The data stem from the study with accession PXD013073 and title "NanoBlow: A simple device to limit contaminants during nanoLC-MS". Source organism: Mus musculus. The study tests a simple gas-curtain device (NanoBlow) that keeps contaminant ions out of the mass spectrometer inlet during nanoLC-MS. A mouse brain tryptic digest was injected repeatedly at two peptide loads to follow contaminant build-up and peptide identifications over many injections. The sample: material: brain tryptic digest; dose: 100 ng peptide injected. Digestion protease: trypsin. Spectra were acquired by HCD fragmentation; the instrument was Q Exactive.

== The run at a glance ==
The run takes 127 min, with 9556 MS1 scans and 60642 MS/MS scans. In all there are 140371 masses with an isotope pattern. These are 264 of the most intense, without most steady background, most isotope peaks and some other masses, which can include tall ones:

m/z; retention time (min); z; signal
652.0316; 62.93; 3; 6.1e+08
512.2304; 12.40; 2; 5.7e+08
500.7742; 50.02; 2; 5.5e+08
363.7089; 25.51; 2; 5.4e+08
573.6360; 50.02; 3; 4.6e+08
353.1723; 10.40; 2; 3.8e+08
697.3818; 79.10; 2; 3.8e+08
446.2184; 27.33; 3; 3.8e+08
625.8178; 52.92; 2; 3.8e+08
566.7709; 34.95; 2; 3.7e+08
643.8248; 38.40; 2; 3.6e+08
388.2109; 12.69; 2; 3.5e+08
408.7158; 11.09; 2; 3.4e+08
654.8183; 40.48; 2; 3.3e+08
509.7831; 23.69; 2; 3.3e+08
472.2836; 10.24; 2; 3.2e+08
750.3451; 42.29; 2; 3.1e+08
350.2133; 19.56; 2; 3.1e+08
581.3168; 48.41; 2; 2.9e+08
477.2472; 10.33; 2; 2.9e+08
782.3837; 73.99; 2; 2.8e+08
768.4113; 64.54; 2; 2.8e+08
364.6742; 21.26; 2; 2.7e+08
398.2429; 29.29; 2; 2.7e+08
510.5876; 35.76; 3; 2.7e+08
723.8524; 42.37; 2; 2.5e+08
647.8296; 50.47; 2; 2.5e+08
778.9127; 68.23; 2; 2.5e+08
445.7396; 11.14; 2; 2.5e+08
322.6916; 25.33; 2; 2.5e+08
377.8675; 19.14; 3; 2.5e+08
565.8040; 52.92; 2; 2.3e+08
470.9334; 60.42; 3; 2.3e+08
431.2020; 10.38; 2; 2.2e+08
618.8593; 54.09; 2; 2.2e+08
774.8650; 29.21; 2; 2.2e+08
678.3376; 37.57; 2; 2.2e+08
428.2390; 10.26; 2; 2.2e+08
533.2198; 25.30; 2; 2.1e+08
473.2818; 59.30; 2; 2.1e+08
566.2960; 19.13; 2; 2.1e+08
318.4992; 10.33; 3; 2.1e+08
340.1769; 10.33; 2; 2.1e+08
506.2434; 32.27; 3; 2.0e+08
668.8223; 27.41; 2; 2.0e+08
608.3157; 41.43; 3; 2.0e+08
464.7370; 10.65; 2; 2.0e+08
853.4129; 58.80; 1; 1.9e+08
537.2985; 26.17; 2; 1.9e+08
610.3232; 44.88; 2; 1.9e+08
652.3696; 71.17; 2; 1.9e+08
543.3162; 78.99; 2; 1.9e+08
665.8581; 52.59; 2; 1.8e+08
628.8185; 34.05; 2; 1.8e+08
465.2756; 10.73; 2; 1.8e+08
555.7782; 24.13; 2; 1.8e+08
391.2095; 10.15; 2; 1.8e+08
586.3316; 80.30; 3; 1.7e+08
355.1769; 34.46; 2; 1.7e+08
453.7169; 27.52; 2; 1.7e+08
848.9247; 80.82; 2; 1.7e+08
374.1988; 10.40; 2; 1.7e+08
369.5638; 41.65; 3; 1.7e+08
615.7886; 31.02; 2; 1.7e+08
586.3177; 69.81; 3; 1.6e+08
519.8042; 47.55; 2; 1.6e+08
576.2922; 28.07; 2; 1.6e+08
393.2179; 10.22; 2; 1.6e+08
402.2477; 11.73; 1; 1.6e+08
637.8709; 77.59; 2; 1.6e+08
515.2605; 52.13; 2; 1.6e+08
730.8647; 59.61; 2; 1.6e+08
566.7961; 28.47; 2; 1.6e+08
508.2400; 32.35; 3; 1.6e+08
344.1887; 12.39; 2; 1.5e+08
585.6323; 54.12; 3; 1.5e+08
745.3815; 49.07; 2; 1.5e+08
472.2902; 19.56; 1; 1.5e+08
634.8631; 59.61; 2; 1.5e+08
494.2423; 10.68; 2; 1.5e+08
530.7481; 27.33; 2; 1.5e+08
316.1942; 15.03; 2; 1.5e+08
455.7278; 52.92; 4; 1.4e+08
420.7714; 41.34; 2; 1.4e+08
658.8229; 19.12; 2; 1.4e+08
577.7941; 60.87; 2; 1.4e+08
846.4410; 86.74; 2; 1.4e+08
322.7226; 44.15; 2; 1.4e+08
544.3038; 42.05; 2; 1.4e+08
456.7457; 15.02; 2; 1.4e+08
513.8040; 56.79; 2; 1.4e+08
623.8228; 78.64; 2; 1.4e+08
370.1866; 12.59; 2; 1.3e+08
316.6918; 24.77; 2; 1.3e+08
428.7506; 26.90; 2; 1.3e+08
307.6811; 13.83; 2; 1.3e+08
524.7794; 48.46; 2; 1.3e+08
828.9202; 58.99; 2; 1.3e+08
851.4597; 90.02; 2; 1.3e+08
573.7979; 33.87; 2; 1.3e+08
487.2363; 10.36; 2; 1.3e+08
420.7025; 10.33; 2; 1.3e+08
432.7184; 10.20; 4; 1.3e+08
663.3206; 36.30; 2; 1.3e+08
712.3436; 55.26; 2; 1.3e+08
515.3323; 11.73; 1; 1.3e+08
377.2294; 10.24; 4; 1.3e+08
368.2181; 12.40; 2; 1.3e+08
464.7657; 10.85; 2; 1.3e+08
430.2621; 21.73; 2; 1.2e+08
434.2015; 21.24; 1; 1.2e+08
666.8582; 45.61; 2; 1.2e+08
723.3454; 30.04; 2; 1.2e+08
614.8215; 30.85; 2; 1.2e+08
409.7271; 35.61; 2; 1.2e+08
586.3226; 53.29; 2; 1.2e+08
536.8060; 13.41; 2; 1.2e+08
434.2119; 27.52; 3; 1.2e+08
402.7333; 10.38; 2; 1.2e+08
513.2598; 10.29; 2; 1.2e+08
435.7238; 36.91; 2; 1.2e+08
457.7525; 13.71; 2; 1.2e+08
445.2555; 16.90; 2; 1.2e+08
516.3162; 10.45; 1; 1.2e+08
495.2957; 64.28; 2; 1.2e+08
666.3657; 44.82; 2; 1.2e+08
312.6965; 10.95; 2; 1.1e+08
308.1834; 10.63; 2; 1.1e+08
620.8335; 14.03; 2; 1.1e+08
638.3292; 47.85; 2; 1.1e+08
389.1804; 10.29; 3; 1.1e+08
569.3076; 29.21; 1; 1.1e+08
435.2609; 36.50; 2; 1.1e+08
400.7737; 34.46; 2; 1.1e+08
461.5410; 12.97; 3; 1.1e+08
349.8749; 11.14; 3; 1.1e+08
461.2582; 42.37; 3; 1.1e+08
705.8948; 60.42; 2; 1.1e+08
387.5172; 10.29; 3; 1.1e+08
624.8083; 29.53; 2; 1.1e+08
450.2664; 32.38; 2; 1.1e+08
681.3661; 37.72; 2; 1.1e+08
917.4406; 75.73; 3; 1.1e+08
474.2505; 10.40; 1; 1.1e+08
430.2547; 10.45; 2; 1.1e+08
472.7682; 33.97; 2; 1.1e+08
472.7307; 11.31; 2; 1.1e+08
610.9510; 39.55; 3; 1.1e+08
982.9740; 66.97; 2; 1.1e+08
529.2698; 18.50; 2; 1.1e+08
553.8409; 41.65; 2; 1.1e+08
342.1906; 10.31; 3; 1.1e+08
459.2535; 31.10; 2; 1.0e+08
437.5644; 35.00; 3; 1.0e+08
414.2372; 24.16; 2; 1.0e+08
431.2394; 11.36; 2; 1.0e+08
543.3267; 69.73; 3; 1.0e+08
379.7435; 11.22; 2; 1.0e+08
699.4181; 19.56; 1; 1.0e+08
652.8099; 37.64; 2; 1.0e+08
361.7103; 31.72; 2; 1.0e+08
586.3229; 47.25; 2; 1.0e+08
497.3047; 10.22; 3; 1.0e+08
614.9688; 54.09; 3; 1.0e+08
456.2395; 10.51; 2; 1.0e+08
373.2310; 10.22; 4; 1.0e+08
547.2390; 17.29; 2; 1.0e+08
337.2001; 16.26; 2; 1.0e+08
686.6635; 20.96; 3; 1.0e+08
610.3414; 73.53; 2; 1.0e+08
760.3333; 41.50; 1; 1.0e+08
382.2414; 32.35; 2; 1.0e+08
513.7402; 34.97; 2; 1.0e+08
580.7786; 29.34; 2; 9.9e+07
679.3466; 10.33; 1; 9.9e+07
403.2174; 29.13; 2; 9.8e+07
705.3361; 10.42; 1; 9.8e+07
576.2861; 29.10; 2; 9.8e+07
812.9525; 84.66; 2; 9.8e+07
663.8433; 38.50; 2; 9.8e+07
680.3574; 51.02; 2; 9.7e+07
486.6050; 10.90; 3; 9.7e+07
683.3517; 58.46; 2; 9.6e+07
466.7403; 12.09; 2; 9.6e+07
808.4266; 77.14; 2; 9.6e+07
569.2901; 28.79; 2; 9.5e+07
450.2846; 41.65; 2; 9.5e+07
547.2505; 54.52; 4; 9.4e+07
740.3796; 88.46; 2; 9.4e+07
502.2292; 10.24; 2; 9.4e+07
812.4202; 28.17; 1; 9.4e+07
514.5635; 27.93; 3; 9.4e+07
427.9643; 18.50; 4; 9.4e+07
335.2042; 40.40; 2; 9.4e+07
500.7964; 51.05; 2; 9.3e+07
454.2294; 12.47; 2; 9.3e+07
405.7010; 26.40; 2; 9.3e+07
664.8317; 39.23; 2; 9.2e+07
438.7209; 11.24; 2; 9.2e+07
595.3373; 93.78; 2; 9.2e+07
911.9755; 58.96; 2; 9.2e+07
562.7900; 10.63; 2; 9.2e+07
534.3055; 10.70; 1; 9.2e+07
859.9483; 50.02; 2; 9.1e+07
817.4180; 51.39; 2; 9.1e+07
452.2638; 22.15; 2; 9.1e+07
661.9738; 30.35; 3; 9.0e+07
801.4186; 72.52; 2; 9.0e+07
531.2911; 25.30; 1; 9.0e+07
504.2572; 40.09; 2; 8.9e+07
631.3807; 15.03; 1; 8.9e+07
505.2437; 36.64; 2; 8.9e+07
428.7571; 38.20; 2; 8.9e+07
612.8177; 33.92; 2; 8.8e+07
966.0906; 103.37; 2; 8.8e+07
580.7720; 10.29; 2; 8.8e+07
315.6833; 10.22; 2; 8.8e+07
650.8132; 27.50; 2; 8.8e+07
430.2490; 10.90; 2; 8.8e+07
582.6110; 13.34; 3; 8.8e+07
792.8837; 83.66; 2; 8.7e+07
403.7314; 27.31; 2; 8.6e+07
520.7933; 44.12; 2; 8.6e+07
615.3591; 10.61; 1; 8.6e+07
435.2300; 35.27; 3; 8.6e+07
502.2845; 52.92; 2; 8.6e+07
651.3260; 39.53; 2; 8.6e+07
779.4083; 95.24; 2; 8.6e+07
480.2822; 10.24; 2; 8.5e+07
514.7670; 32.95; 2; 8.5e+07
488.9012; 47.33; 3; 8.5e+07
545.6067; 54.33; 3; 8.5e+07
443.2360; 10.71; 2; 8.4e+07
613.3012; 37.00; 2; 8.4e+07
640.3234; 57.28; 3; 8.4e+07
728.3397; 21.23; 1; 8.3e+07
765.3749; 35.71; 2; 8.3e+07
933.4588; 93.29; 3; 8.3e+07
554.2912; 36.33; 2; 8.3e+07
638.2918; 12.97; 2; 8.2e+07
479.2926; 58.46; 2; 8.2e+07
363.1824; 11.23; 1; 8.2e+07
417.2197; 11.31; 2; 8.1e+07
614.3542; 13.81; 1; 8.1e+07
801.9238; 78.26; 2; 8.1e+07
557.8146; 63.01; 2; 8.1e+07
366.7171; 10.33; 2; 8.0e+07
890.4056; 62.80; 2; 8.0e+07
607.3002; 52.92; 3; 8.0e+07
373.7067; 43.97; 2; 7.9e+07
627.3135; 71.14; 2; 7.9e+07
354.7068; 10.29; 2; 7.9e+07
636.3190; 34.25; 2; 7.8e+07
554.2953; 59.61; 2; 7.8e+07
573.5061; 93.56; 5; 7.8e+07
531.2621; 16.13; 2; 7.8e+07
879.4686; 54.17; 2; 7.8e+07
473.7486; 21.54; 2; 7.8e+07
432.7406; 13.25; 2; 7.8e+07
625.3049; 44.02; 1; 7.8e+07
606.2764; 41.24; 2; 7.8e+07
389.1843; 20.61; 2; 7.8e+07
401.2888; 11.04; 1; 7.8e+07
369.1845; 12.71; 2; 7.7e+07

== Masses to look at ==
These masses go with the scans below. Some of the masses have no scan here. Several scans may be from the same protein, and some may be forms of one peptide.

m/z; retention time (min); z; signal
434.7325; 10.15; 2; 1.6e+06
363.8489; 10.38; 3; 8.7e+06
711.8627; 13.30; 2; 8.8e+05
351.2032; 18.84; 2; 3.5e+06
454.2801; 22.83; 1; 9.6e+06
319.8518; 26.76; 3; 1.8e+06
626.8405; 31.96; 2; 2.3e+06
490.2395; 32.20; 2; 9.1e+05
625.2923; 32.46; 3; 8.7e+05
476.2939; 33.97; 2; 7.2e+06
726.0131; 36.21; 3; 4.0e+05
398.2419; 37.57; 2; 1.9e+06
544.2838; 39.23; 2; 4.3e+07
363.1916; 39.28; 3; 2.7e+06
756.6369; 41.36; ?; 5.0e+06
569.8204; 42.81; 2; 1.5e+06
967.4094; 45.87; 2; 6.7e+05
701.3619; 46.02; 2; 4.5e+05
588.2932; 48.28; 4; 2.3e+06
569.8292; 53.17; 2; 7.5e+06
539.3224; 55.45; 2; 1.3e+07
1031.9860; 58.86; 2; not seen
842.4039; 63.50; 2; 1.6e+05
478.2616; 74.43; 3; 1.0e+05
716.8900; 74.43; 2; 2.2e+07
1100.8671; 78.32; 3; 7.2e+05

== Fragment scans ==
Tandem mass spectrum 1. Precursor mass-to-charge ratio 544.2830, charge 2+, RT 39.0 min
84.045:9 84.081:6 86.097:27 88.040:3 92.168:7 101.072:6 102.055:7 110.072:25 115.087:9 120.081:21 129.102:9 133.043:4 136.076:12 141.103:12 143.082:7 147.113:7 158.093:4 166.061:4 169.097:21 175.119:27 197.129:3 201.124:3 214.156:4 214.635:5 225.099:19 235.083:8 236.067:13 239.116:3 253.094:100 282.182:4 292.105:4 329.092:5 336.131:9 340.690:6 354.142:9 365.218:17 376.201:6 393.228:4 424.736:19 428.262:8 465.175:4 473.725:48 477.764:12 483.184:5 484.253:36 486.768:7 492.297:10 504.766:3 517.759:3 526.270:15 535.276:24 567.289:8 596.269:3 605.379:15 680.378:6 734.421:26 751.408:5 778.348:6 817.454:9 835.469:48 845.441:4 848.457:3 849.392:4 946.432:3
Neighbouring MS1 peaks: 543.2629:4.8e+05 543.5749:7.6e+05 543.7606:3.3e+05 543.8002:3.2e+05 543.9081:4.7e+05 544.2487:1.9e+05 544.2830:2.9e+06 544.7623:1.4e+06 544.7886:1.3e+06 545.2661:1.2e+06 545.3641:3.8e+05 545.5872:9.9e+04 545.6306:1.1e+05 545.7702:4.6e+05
Putative peptide: DHTEIVFAR (prob. 0.99)
Source protein: Sodium/potassium-transporting ATPase subunit alpha-2 (Atp1a2, Q6PIE5)
Fragment ions:
imm(E-H2O): 84.045
imm(L/I): 86.097
a1+: 88.040
imm(E): 102.055
imm(H): 110.072
imm(F): 120.081
y1-NH3+: 158.093
y1+: 175.119
a2+: 225.099
b2-H2O+: 235.083
internal HT: 239.116
b2+: 253.094
b3-H2O+: 336.131
b3+: 354.142
y3-NH3+: 376.201
y3+: 393.228
b4-H2O+: 465.175
y8-H2O++: 477.764
b4+: 483.184
y8++: 486.768
y4+: 492.297
parent-H2O++: 535.276
b5+: 596.269
y5+: 605.379
y6+: 734.421
y7-H2O+: 817.454
y7+: 835.469

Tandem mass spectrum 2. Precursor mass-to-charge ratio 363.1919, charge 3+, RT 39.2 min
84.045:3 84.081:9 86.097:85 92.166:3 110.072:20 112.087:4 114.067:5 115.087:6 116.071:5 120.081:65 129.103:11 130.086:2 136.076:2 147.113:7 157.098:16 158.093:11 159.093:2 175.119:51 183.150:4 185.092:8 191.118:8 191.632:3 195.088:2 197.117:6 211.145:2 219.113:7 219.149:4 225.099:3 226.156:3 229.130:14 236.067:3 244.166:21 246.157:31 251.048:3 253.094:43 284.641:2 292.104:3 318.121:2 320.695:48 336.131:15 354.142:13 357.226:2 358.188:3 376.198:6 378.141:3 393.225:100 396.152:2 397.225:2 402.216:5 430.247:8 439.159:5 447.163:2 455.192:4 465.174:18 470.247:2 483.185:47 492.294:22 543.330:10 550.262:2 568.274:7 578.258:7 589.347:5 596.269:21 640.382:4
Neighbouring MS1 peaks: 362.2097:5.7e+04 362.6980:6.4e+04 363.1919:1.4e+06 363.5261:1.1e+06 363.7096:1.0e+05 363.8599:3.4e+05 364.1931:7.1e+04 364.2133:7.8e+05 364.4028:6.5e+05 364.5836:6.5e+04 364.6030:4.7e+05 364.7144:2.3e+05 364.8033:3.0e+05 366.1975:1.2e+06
The same neutral mass as scan 1, at another charge and at about the same time. Shared peaks include that scan's b2+, b3+, b4+, b5+, y1+, y3+ and y4+.
Putative peptide: DHTEIVFAR (prob. 0.99)
Source protein: Sodium/potassium-transporting ATPase subunit alpha-2 (Atp1a2, Q6PIE5)
Fragment ions:
imm(E-H2O): 84.045
imm(L/I): 86.097
imm(H): 110.072
imm(R-NH3): 112.087
imm(F): 120.081
y1-NH3+: 158.093
y1+: 175.119
internal FA-CO: 191.118
y3++: 197.117
internal FA: 219.113
a2+: 225.099
y2-NH3+: 229.130
y2+: 246.157
b2+: 253.094
b3-H2O+: 336.131
b3+: 354.142
y3-NH3+: 376.198
y3+: 393.225
a4+: 455.192
b4-H2O+: 465.174
b4+: 483.185
y4+: 492.294
a5+: 568.274
b5-H2O+: 578.258
b5+: 596.269

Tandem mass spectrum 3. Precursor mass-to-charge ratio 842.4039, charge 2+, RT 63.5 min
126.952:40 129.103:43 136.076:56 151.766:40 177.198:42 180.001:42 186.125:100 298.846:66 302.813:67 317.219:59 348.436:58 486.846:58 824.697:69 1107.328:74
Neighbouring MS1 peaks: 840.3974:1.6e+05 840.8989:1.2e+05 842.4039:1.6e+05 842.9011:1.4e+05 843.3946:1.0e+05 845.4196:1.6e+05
Putative peptide: KGFDRVSTEGSDQEK isolated at M+1 (prob. 0.30); else KGFDRVSTEGSDQ[Deamidated]EK (prob. 0.05)
The 1 Da shift has two readings: isotope or deamidation.
Source protein: Peptidyl-glycine alpha-amidating monooxygenase (Pam, P97467), if the peptide is right
Fragment ions, assuming the first:
y1-H2O+: 129.103
b2+: 186.125

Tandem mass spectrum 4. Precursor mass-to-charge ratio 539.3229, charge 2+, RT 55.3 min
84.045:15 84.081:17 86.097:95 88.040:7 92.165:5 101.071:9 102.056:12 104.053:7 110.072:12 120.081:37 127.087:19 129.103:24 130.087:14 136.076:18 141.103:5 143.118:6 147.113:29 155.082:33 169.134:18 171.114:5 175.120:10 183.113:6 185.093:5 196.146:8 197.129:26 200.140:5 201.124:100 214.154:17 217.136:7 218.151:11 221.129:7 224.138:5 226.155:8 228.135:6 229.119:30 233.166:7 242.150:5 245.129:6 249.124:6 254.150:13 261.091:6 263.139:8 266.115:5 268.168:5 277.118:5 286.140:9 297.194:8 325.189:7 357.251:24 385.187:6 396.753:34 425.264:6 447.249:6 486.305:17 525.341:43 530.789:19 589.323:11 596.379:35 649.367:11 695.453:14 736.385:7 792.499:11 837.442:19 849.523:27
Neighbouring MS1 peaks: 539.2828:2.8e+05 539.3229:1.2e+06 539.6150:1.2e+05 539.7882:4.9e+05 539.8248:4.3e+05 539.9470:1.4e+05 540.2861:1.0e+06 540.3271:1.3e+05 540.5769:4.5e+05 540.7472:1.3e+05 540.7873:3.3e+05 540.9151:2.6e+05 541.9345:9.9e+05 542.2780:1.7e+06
Putative peptide: DLGPVAPAPIK (prob. 0.99)
Source protein: Microtubule-associated protein 6 (Map6, Q7TSJ2)
Fragment ions:
imm(K-NH3): 84.081
imm(L/I): 86.097
a1+: 88.040
internal GP-CO: 127.087
y1-H2O+: 129.103
y1-NH3+: 130.087
internal LG-CO: 143.118
y1+: 147.113
internal GP: 155.082
internal PV-CO: 169.134
internal LG: 171.114
internal PV: 197.129
a2+: 201.124
b2+: 229.119
internal GPV: 254.150
internal LGP: 268.168
b3+: 286.140
internal GPVA: 325.189
y3+: 357.251
y8++: 396.753
y9++: 425.264
y5+: 525.341
y6+: 596.379
y7+: 695.453
y8+: 792.499
y9+: 849.523

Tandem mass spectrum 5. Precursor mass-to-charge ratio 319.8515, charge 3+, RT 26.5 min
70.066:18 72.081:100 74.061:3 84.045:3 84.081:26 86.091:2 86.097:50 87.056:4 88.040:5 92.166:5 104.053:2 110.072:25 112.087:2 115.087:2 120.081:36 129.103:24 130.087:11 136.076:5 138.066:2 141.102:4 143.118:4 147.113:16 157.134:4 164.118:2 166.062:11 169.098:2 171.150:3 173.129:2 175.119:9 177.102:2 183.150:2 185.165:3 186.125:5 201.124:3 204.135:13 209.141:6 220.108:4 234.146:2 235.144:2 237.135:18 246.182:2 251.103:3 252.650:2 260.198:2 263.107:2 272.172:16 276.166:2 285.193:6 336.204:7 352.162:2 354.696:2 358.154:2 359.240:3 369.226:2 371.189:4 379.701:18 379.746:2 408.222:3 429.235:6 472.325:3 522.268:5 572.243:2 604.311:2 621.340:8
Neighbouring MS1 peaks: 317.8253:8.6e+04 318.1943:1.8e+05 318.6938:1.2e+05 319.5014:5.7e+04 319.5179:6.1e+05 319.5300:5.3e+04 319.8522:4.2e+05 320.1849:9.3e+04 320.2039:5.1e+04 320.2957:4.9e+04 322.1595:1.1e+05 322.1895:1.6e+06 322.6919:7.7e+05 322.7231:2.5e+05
Putative peptide: VVHVNGFGK isolated at M+1 (prob. 0.90); else KKNPDEVK (prob. 0.05)
Another sequence also explains some of the peaks.
Source protein: Dihydrolipoyl dehydrogenase, mitochondrial (Dld, O08749)
Fragment ions, assuming the first:
imm(V): 72.081
y1++: 74.061
imm(K-NH3): 84.081
imm(N): 87.056
imm(H): 110.072
imm(F): 120.081
y1-H2O+: 129.103
y1-NH3+: 130.087
y1+: 147.113
a2+: 171.150
y2-H2O+: 186.125
y2+: 204.135
internal VH-CO: 209.141
internal VH: 237.135
b3+: 336.204
y7-NH3++: 371.189
y7++: 379.701
y4+: 408.222
y8++: 429.235
y5+: 522.268
y6-NH3+: 604.311
y6+: 621.340

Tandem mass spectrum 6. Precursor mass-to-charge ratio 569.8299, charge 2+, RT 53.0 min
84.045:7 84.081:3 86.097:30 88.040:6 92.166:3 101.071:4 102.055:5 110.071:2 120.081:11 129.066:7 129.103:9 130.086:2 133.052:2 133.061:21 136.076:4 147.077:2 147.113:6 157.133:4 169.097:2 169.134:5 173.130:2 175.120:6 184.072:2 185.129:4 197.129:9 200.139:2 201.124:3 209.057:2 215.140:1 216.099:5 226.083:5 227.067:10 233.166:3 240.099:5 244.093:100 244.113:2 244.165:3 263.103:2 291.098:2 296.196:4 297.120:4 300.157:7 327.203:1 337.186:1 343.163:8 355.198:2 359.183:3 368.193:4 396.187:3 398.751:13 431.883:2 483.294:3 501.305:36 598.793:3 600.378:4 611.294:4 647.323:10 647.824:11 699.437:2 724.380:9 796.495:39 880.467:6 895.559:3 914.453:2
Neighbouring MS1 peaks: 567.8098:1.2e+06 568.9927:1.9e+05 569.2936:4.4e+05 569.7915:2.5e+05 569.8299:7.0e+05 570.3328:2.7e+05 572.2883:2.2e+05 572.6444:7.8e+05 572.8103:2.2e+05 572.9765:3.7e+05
Putative peptide: DQVPVVPGSLK (prob. 0.99)
Source protein: Microtubule-associated protein 6 (Map6, Q7TSJ2)
Fragment ions:
imm(Q-NH3): 84.045
imm(K-NH3): 84.081
imm(L/I): 86.097
a1+: 88.040
imm(Q): 101.071
y1-H2O+: 129.103
y1-NH3+: 130.086
y1+: 147.113
internal VP-CO: 169.134
internal SL-CO: 173.130
internal VP: 197.129
internal SL: 201.124
a2+: 216.099
b2-H2O+: 226.083
b2-NH3+: 227.067
b2+: 244.093
internal VPV: 296.196
b3+: 343.163
internal PGSL: 355.198
y8++: 398.751
y5-H2O+: 483.294
y5+: 501.305
y6+: 600.378
y7+: 699.437
y8+: 796.495
y9+: 895.559

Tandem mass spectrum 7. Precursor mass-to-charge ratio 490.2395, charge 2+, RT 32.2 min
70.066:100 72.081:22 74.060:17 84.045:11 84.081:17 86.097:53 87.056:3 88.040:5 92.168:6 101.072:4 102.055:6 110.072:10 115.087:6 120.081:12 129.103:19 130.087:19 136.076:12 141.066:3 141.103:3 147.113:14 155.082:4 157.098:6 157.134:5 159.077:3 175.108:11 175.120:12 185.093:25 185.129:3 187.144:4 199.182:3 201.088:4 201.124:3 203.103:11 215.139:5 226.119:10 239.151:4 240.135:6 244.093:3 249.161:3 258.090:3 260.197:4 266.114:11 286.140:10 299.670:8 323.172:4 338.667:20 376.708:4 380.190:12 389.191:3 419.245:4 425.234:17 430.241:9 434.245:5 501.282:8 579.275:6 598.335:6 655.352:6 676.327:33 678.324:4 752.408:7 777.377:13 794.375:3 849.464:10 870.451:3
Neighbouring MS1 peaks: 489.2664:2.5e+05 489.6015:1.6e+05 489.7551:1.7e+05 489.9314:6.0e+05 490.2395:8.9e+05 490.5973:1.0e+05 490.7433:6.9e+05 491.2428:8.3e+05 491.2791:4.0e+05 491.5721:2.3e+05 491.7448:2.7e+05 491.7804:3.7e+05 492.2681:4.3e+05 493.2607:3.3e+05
Putative peptide: TTTPC[Carbamidomethyl]MLR (prob. 0.99)
Source protein: NADH dehydrogenase [ubiquinone] flavoprotein 2, mitochondrial (Ndufv2, Q9D6J6)
Fragment ions:
imm(P): 70.066
a1+: 74.060
imm(L/I): 86.097
a2+: 175.108
y1+: 175.120
b2-H2O+: 185.093
b2+: 203.103
internal PC[Carbamidomethyl]: 258.090
b3-H2O+: 286.140
y5++: 338.667
y6-H2O++: 380.190
y6++: 389.191
y3+: 419.245
y4+: 579.275
y5+: 676.327
y6+: 777.377

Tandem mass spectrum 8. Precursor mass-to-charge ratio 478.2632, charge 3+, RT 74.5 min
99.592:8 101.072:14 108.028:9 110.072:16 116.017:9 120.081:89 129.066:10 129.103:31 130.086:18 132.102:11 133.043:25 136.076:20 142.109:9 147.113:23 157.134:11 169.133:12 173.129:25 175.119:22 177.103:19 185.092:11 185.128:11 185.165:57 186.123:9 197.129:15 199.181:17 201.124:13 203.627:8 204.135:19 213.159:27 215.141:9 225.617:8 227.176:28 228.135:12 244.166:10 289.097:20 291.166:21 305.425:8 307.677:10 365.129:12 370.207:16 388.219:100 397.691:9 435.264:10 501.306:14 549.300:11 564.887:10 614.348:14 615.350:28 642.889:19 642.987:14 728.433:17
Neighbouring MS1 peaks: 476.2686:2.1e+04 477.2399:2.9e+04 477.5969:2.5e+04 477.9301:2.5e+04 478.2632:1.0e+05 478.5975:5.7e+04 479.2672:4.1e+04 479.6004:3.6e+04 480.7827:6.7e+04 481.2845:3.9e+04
Putative peptide: VLGFC[Carbamidomethyl]QLNLPSGK (prob. 0.99)
Source protein: Sodium/potassium-transporting ATPase subunit alpha-2 (Atp1a2, Q6PIE5)
Fragment ions:
imm(Q): 101.072
imm(F): 120.081
y1-H2O+: 129.103
y1-NH3+: 130.086
imm(C(cam)): 133.043
y1+: 147.113
internal PS: 185.092
a2+: 185.165
y2-H2O+: 186.123
y2+: 204.135
b2+: 213.159
internal LN: 228.135
internal C[Carbamidomethyl]Q: 289.097
y3+: 291.166
internal GFC[Carbamidomethyl]: 365.129
y4-H2O+: 370.207
y4+: 388.219
y5+: 501.306
y6+: 615.350
y7+: 728.433

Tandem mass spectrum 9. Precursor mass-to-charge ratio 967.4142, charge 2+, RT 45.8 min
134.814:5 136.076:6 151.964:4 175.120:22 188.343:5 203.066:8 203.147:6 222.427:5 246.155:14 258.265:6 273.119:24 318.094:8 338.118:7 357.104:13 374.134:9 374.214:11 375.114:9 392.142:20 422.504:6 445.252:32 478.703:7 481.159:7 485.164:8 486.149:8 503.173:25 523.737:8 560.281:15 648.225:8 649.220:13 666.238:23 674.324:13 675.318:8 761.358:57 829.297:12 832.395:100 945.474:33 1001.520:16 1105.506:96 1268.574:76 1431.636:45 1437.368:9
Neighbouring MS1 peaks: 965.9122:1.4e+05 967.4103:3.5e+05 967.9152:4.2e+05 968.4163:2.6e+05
Putative peptide: DDSGQYYC[Carbamidomethyl]IASNDAGAAR (prob. 0.99)
Source protein: Junctional adhesion molecule C (Jam3, Q9D8B7)
Fragment ions:
imm(Y): 136.076
y1+: 175.120
a2+: 203.066
y2+: 246.155
internal SGQ: 273.119
b3+: 318.094
b4-H2O+: 357.104
y4+: 374.214
b4+: 375.114
y5+: 445.252
b5-H2O+: 485.164
b5-NH3+: 486.149
b5+: 503.173
y6+: 560.281
b6-H2O+: 648.225
b6-NH3+: 649.220
b6+: 666.238
y7+: 674.324
y8+: 761.358
b7+: 829.297
y9+: 832.395
y10+: 945.474
y11+: 1105.506
y12+: 1268.574
y13+: 1431.636

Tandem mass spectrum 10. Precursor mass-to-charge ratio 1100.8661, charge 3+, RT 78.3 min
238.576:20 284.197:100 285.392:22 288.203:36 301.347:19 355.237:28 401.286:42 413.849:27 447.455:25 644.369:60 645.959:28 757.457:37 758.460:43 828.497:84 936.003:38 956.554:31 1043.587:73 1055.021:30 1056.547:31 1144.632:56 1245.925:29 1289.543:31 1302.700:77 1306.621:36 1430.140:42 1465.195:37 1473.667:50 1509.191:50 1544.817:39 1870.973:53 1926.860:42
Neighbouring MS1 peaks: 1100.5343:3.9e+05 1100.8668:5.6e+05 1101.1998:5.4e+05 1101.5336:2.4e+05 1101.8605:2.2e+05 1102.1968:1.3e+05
Putative peptide: AVLASMDNENM[Oxidation]HTPDIGGQ[Deamidated]GTTSQAIQDIIR (prob. 0.25); else AVLASM[Oxidation]DNEN[Deamidated]MHTPDIGGQGTTSQAIQDIIR (prob. 0.20); else AVLASM[Oxidation]DN[Deamidated]ENMHTPDIGGQGTTSQAIQDIIR (prob. 0.15); else AVLASM[Oxidation]DNENMHTPDIGGQ[Deamidated]GTTSQAIQDIIR (prob. 0.15)
Localization is not certain.
Source protein: Isocitrate dehydrogenase [NAD] subunit gamma 1, mitochondrial (Idh3g, P70404), if the peptide is right
Fragment ions, assuming the first:
b3+: 284.197
y2+: 288.203
b4+: 355.237
y3+: 401.286
y5+: 644.369
y6+: 757.457
y7+: 828.497
y8+: 956.554
y9+: 1043.587
y20++: 1055.021
y10+: 1144.632
y12+: 1302.700
y26++: 1430.140
y27++: 1473.667
y28++: 1509.191
y18+: 1870.973

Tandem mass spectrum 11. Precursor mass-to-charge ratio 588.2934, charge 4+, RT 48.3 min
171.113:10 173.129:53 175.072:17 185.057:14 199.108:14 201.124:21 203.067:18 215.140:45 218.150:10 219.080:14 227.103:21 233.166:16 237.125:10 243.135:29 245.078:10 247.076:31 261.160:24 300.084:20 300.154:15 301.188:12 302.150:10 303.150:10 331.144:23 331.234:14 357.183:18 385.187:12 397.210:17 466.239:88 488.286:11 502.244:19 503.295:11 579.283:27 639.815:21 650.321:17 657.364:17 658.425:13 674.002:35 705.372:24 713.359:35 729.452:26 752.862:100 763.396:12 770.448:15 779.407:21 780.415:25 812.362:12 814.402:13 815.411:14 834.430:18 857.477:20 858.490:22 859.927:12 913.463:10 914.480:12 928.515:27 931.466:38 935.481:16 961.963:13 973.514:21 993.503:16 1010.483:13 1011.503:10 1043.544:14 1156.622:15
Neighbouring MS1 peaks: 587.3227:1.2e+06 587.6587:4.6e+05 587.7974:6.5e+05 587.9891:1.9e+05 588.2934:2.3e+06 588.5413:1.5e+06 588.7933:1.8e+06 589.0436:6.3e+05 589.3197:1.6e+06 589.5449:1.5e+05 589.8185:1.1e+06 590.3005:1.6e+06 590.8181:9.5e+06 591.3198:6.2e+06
Putative peptide: LGC[Carbamidomethyl]PGFTLPEHRPNPEEGGASK (prob. 0.90)
Source protein: Glutamate--cysteine ligase catalytic subunit (Gclc, P97494)
Fragment ions:
b2+: 171.113
a3+: 303.150
b3+: 331.144
y14+++: 502.244
y12++: 639.815
y19+++: 674.002
y14++: 752.862
y16++: 859.927

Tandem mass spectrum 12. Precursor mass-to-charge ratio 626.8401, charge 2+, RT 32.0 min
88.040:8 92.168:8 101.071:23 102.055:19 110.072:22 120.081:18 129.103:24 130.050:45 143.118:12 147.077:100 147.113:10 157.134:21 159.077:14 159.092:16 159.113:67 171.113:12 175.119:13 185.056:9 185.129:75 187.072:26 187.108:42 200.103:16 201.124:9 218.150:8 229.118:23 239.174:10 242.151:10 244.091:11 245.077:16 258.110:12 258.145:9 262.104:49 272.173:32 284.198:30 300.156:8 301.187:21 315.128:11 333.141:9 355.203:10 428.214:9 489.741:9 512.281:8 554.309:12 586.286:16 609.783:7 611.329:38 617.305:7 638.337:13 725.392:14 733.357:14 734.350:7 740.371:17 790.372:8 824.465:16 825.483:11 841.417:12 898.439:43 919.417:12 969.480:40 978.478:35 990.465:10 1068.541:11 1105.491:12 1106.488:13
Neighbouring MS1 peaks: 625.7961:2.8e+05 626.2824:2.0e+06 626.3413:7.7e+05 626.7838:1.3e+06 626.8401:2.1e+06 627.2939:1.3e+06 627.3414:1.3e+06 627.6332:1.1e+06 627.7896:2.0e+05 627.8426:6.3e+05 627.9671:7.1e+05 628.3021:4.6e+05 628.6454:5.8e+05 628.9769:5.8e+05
Putative peptide: IAVAGTEGPGQPR (prob. 0.99)
Source protein: Protein bassoon (Bsn, O88737)
Fragment ions:
imm(Q): 101.071
imm(E): 102.055
a2+: 157.134
y1+: 175.119
b2+: 185.129
internal AVA: 242.151
y2+: 272.173
b3+: 284.198
y5+: 554.309
y6+: 611.329
y7+: 740.371
y8+: 841.417
y9+: 898.439
y10+: 969.480
y11+: 1068.541

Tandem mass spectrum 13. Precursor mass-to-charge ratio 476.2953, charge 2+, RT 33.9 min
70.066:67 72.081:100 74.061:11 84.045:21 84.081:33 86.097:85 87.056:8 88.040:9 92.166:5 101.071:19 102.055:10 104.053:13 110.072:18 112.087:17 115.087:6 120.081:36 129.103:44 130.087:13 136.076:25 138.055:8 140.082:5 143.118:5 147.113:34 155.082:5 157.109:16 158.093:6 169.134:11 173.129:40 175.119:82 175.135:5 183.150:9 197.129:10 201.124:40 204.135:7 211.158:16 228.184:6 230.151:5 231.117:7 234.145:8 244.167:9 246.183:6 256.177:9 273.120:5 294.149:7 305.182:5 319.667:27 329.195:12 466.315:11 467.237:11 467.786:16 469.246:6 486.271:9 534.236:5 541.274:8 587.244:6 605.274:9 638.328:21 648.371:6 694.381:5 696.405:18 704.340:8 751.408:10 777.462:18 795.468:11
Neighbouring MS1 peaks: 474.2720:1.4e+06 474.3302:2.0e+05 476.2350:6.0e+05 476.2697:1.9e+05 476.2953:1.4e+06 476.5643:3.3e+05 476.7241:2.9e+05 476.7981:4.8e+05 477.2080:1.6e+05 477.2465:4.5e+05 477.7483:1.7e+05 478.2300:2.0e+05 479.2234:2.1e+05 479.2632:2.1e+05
Putative peptide: RVPIPVDR (prob. 0.95)
Source protein: Glycerol-3-phosphate dehydrogenase, mitochondrial (Gpd2, Q64521)
Fragment ions:
imm(P): 70.066
imm(V): 72.081
imm(L/I): 86.097
imm(D): 88.040
imm(R-NH3): 112.087
y1-H2O+: 157.109
y1-NH3+: 158.093
internal VP-CO: 169.134
y1+: 175.119
internal VP: 197.129
a2+: 228.184
b2+: 256.177
y2-NH3+: 273.120
b4+: 466.315
y4-NH3+: 469.246
y4+: 486.271
y6+: 696.405
b7+: 777.462
y7+: 795.468

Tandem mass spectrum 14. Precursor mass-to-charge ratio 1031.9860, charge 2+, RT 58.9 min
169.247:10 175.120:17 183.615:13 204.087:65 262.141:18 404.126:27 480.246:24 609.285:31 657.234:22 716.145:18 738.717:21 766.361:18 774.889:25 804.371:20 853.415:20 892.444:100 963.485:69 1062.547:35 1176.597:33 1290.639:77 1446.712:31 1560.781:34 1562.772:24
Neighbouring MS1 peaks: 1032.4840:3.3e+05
Putative peptide: GC[Carbamidomethyl]GEVNGVNGGVAPSVEAFDK (prob. 0.99)
Source protein: Adenylyl cyclase-associated protein 2 (Cap2, Q9CYT6)
Fragment ions:
y2+: 262.141
b4+: 404.126
y4+: 480.246
y5+: 609.285
b7-NH3+: 657.234
y8+: 892.444
y9+: 963.485
y10+: 1062.547
y12+: 1176.597
y13+: 1290.639
y15+: 1446.712
y16+: 1560.781

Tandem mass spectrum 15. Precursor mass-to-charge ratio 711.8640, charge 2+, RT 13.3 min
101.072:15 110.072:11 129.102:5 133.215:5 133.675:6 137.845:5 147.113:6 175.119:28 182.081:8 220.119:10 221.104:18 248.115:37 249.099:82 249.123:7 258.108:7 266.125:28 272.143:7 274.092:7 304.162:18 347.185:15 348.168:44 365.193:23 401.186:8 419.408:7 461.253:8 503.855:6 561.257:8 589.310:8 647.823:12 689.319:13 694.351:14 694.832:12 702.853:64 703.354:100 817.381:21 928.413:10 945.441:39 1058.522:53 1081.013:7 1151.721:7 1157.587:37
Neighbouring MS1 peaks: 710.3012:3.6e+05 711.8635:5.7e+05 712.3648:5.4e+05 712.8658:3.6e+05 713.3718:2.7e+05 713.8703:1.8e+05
Putative peptide: QHVLQQQQEER (prob. 0.99)
Source protein: Protein bassoon (Bsn, O88737)
Fragment ions:
a1+: 101.072
imm(H): 110.072
y1+: 175.119
b2-H2O+: 248.115
b2-NH3+: 249.099
internal QE: 258.108
b2+: 266.125
y2+: 304.162
b3-H2O+: 347.185
b3-NH3+: 348.168
b3+: 365.193
b4-NH3+: 461.253
y4+: 561.257
b5-NH3+: 589.310
y10++: 647.823
y5+: 689.319
parent-H2O++: 702.853
parent-H2O++ M+1: 703.354
y6+: 817.381
y7-NH3+: 928.413
y7+: 945.441
y8+: 1058.522
y9+: 1157.587

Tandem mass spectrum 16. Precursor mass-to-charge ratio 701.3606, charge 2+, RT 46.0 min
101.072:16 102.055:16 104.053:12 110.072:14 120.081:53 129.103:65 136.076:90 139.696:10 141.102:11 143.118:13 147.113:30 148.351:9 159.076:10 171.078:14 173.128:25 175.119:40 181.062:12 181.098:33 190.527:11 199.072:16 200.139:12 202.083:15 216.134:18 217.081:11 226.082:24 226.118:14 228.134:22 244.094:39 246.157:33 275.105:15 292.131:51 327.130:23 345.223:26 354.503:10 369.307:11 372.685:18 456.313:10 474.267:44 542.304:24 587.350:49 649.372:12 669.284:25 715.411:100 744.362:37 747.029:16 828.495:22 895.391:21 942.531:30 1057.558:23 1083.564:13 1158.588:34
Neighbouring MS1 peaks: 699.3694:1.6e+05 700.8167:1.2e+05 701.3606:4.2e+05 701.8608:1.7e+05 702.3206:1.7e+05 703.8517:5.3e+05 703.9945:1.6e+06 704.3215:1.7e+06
Putative peptide: ENTDNIQLEVAR (prob. 0.99)
Source protein: Adhesion G protein-coupled receptor L3 (Adgrl3, Q80TS3)
Fragment ions:
imm(Q): 101.072
a1+: 102.055
y1+: 175.119
b2-H2O+: 226.082
b2+: 244.094
y2+: 246.157
b3-H2O+: 327.130
y3+: 345.223
y4+: 474.267
y5+: 587.350
b6-H2O+: 669.284
y6+: 715.411
y7+: 828.495
y8+: 942.531
y9+: 1057.558

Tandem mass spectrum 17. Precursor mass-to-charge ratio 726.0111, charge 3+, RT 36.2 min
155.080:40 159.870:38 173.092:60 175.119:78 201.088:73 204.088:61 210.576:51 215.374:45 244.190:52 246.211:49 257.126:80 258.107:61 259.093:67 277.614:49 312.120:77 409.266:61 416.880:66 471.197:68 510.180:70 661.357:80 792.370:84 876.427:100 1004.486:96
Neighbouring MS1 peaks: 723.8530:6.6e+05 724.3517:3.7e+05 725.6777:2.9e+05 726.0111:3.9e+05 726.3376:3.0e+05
Putative peptide: not identified

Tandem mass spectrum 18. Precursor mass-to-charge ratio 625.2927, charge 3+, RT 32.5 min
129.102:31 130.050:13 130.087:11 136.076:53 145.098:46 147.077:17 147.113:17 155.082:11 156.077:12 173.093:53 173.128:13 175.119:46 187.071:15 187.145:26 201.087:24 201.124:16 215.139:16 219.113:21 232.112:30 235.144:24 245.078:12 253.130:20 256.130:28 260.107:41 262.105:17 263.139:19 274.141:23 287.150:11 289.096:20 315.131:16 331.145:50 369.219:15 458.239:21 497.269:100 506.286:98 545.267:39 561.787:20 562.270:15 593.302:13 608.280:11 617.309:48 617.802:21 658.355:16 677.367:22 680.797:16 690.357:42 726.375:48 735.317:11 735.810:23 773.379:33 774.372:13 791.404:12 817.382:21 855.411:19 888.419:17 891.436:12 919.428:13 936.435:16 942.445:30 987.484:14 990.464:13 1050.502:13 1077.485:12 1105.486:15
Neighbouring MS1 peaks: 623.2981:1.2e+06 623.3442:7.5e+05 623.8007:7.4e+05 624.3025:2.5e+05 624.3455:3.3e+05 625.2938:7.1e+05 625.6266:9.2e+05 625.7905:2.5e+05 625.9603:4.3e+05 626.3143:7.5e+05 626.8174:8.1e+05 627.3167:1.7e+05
Putative peptide: TATLQC[Carbamidomethyl]QESEGYPRPH (prob. 0.99)
Source protein: Junctional adhesion molecule C (Jam3, Q9D8B7)
Fragment ions:
imm(Y): 136.076
a2+: 145.098
b2-H2O+: 155.082
y1+: 156.077
b2+: 173.093
y2+: 253.130
b3-H2O+: 256.130
b3+: 274.141
b5-H2O+: 497.269
y4+: 506.286
y6+: 726.375
y12-H2O++: 735.317
y12-NH3++: 735.810
y7+: 855.411
y8+: 942.445

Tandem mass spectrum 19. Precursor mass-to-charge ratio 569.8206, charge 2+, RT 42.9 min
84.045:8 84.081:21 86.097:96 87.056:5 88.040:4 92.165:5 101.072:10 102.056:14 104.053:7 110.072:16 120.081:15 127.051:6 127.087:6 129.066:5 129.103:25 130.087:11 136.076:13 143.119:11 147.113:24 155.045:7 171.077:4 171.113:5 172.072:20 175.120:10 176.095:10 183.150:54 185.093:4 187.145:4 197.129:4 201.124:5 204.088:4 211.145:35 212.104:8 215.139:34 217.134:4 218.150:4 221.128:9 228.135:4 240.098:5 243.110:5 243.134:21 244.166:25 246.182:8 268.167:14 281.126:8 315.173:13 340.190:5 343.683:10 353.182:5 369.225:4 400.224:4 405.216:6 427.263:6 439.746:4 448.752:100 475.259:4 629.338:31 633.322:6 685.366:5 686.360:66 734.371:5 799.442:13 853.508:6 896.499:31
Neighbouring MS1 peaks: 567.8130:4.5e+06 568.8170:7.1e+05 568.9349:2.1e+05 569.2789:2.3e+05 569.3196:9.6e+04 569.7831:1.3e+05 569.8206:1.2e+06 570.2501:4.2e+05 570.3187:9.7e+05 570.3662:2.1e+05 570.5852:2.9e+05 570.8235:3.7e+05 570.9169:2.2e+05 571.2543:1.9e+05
Putative peptide: LEPLGPGGVSGR (prob. 0.99)
Source protein: Protein bassoon (Bsn, O88737)
Fragment ions:
imm(E-H2O): 84.045
imm(L/I): 86.097
imm(E): 102.056
internal LG-CO: 143.119
internal LG: 171.113
y1+: 175.120
internal PL-CO: 183.150
internal PL: 211.145
internal GPG: 212.104
a2+: 215.139
b2+: 243.134
internal PLG: 268.167
y7++: 315.173
b3+: 340.190
y8++: 343.683
y9++: 400.224
y10-H2O++: 439.746
y10++: 448.752
y5+: 475.259
y7+: 629.338
y8+: 686.360
y9+: 799.442
y10+: 896.499

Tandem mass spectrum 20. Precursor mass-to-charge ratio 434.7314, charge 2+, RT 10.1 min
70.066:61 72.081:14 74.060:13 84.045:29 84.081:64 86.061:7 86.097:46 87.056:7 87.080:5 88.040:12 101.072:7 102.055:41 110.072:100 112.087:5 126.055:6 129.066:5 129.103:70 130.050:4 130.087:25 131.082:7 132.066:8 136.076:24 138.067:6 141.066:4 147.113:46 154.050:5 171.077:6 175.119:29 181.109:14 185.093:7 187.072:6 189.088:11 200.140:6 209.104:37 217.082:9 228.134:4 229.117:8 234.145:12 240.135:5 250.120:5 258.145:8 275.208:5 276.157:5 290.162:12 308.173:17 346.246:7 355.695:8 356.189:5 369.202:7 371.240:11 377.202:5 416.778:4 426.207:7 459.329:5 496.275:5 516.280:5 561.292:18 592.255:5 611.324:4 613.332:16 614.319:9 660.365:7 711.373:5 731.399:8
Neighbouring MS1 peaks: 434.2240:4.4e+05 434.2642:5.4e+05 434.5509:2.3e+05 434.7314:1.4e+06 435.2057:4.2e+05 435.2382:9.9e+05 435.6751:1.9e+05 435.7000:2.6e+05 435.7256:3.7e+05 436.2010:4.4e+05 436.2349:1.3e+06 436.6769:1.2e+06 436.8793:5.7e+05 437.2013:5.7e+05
Putative peptide: HAVPSTEK (prob. 0.99)
Source protein: Rho GTPase-activating protein 26 (Arhgap26, Q6ZQ82)
Fragment ions:
imm(P): 70.066
imm(V): 72.081
imm(T): 74.060
imm(E-H2O): 84.045
imm(K-NH3): 84.081
imm(E): 102.055
imm(H): 110.072
y1-H2O+: 129.103
y1-NH3+: 130.087
y1+: 147.113
a2+: 181.109
b2+: 209.104
y2-H2O+: 258.145
y2+: 276.157
b3-H2O+: 290.162
b3+: 308.173
y3+: 377.202
y5+: 561.292
y6+: 660.365
y7+: 731.399

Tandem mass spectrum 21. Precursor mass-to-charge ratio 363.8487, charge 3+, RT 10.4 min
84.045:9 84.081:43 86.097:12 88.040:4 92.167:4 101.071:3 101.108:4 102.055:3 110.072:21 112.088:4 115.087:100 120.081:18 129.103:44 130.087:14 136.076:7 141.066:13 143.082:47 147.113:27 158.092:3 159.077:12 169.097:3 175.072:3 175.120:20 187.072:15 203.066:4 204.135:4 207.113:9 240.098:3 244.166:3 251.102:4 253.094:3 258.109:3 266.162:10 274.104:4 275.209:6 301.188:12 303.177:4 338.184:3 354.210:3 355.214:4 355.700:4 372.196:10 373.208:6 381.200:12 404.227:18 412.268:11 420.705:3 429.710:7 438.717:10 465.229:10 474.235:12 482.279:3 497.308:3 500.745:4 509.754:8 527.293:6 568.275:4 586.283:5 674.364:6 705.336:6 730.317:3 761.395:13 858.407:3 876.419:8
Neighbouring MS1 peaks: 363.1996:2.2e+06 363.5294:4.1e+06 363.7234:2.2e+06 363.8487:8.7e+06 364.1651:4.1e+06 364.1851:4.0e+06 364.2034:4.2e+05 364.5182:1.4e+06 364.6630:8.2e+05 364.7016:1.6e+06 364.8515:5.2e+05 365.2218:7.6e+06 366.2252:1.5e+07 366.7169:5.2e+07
Putative peptide: AAADSFDHKK (prob. 0.99)
Source protein: Parvalbumin alpha (Pvalb, P32848)
Fragment ions:
imm(K-NH3): 84.081
imm(D): 88.040
imm(K): 101.108
imm(H): 110.072
a2+: 115.087
imm(F): 120.081
y1-H2O+: 129.103
y1-NH3+: 130.087
b2+: 143.082
y1+: 147.113
internal AD-CO: 159.077
internal DS-CO: 175.072
internal AD: 187.072
internal DS: 203.066
internal DH: 253.094
internal AAD: 258.109
internal HK: 266.162
internal ADS: 274.104
y2+: 275.209
y6-H2O++: 372.196
y6++: 381.200
y3+: 412.268
y7-H2O++: 429.710
y7++: 438.717
y8-H2O++: 465.229
y8++: 474.235
y9-H2O++: 500.745
y9++: 509.754
y4+: 527.293
y5+: 674.364
y6+: 761.395
y7-H2O+: 858.407
y7+: 876.419

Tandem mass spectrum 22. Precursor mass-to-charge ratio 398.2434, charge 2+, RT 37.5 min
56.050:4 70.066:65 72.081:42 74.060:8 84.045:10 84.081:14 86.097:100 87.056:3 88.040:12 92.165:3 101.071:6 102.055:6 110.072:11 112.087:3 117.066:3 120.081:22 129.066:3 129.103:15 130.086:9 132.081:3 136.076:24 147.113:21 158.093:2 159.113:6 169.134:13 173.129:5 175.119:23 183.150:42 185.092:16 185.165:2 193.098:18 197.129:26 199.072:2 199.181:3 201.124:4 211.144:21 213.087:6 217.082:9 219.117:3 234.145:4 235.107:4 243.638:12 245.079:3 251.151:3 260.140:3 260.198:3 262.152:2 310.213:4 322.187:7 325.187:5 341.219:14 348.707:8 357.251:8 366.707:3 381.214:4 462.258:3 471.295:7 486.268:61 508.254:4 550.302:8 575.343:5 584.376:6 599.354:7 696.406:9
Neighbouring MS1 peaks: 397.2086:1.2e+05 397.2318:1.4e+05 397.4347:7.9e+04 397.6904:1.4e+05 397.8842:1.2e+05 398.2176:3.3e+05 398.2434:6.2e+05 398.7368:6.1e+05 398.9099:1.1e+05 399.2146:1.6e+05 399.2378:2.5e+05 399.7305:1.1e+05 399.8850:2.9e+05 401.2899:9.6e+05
Compared with scan 13, the neutral mass is about 156.10 Da lighter. Recurring here: scan 13's y1+, y4+ and y6+. Shifted by that mass: that scan's b4+ to 310.213 (b3+ here).
Putative peptide: VPIPVDR (prob. 0.95)
Source protein: Glycerol-3-phosphate dehydrogenase, mitochondrial (Gpd2, Q64521)
Fragment ions:
imm(P): 70.066
imm(V): 72.081
imm(L/I): 86.097
imm(D): 88.040
imm(R-NH3): 112.087
y1-NH3+: 158.093
a2+: 169.134
y1+: 175.119
internal PI-CO: 183.150
b2+: 197.129
internal PI: 211.144
y4++: 243.638
b3+: 310.213
y6++: 348.707
y4+: 486.268
y5+: 599.354
y6+: 696.406

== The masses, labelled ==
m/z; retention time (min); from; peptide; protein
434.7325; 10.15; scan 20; HAVPSTEK; Arhgap26
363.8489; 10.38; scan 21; AAADSFDHKK; Pvalb
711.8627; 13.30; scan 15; QHVLQQQQEER; Bsn
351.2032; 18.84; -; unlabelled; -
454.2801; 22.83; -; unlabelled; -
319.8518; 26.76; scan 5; VVHVNGFGK isolated at M+1; Dld
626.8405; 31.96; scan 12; IAVAGTEGPGQPR; Bsn
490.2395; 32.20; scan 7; TTTPC[Carbamidomethyl]MLR; Ndufv2
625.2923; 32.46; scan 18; TATLQC[Carbamidomethyl]QESEGYPRPH; Jam3
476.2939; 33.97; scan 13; RVPIPVDR; Gpd2
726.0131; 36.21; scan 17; unlabelled; -
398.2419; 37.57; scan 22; VPIPVDR; Gpd2
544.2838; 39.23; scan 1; DHTEIVFAR; Atp1a2
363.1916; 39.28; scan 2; DHTEIVFAR; Atp1a2
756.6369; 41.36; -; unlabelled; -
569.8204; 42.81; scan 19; LEPLGPGGVSGR; Bsn
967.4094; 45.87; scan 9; DDSGQYYC[Carbamidomethyl]IASNDAGAAR; Jam3
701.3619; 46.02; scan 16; ENTDNIQLEVAR; Adgrl3
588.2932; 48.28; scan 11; LGC[Carbamidomethyl]PGFTLPEHRPNPEEGGASK; Gclc
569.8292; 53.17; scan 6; DQVPVVPGSLK; Map6
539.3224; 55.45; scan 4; DLGPVAPAPIK; Map6
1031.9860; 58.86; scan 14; GC[Carbamidomethyl]GEVNGVNGGVAPSVEAFDK; Cap2
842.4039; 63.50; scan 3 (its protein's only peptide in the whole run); KGFDRVSTEGSDQEK isolated at M+1 (only a guess); Pam, if the peptide is right (rests on one peptide)
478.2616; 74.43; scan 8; VLGFC[Carbamidomethyl]QLNLPSGK; Atp1a2
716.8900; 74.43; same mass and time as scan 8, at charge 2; VLGFC[Carbamidomethyl]QLNLPSGK; Atp1a2
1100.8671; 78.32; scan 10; AVLASMDNENM[Oxidation]HTPDIGGQ[Deamidated]GTTSQAIQDIIR (only a guess); Idh3g, if the peptide is right

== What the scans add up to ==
- Scans 1, 2 and 8: 2 peptides of Sodium/potassium-transporting ATPase subunit alpha-2 (Atp1a2, Q6PIE5). These scans cover residues 549-561 and 681-689 of its 1020 residues.
- Scans 4 and 6: 2 peptides of Microtubule-associated protein 6 (Map6, Q7TSJ2). These scans cover residues 619-629 and 652-662 of its 906 residues.
- Scans 9 and 18: 2 peptides of Junctional adhesion molecule C (Jam3, Q9D8B7). These scans cover residues 155-170 and 212-229 of its 310 residues.
- Scans 12, 15 and 19: 3 peptides of Protein bassoon (Bsn, O88737). These scans cover residues 2432-2442, 2519-2531 and 3263-3274 of its 3942 residues.
- Scans 13 and 22: 2 peptides of Glycerol-3-phosphate dehydrogenase, mitochondrial (Gpd2, Q64521). These scans cover residues 715-722 of its 727 residues.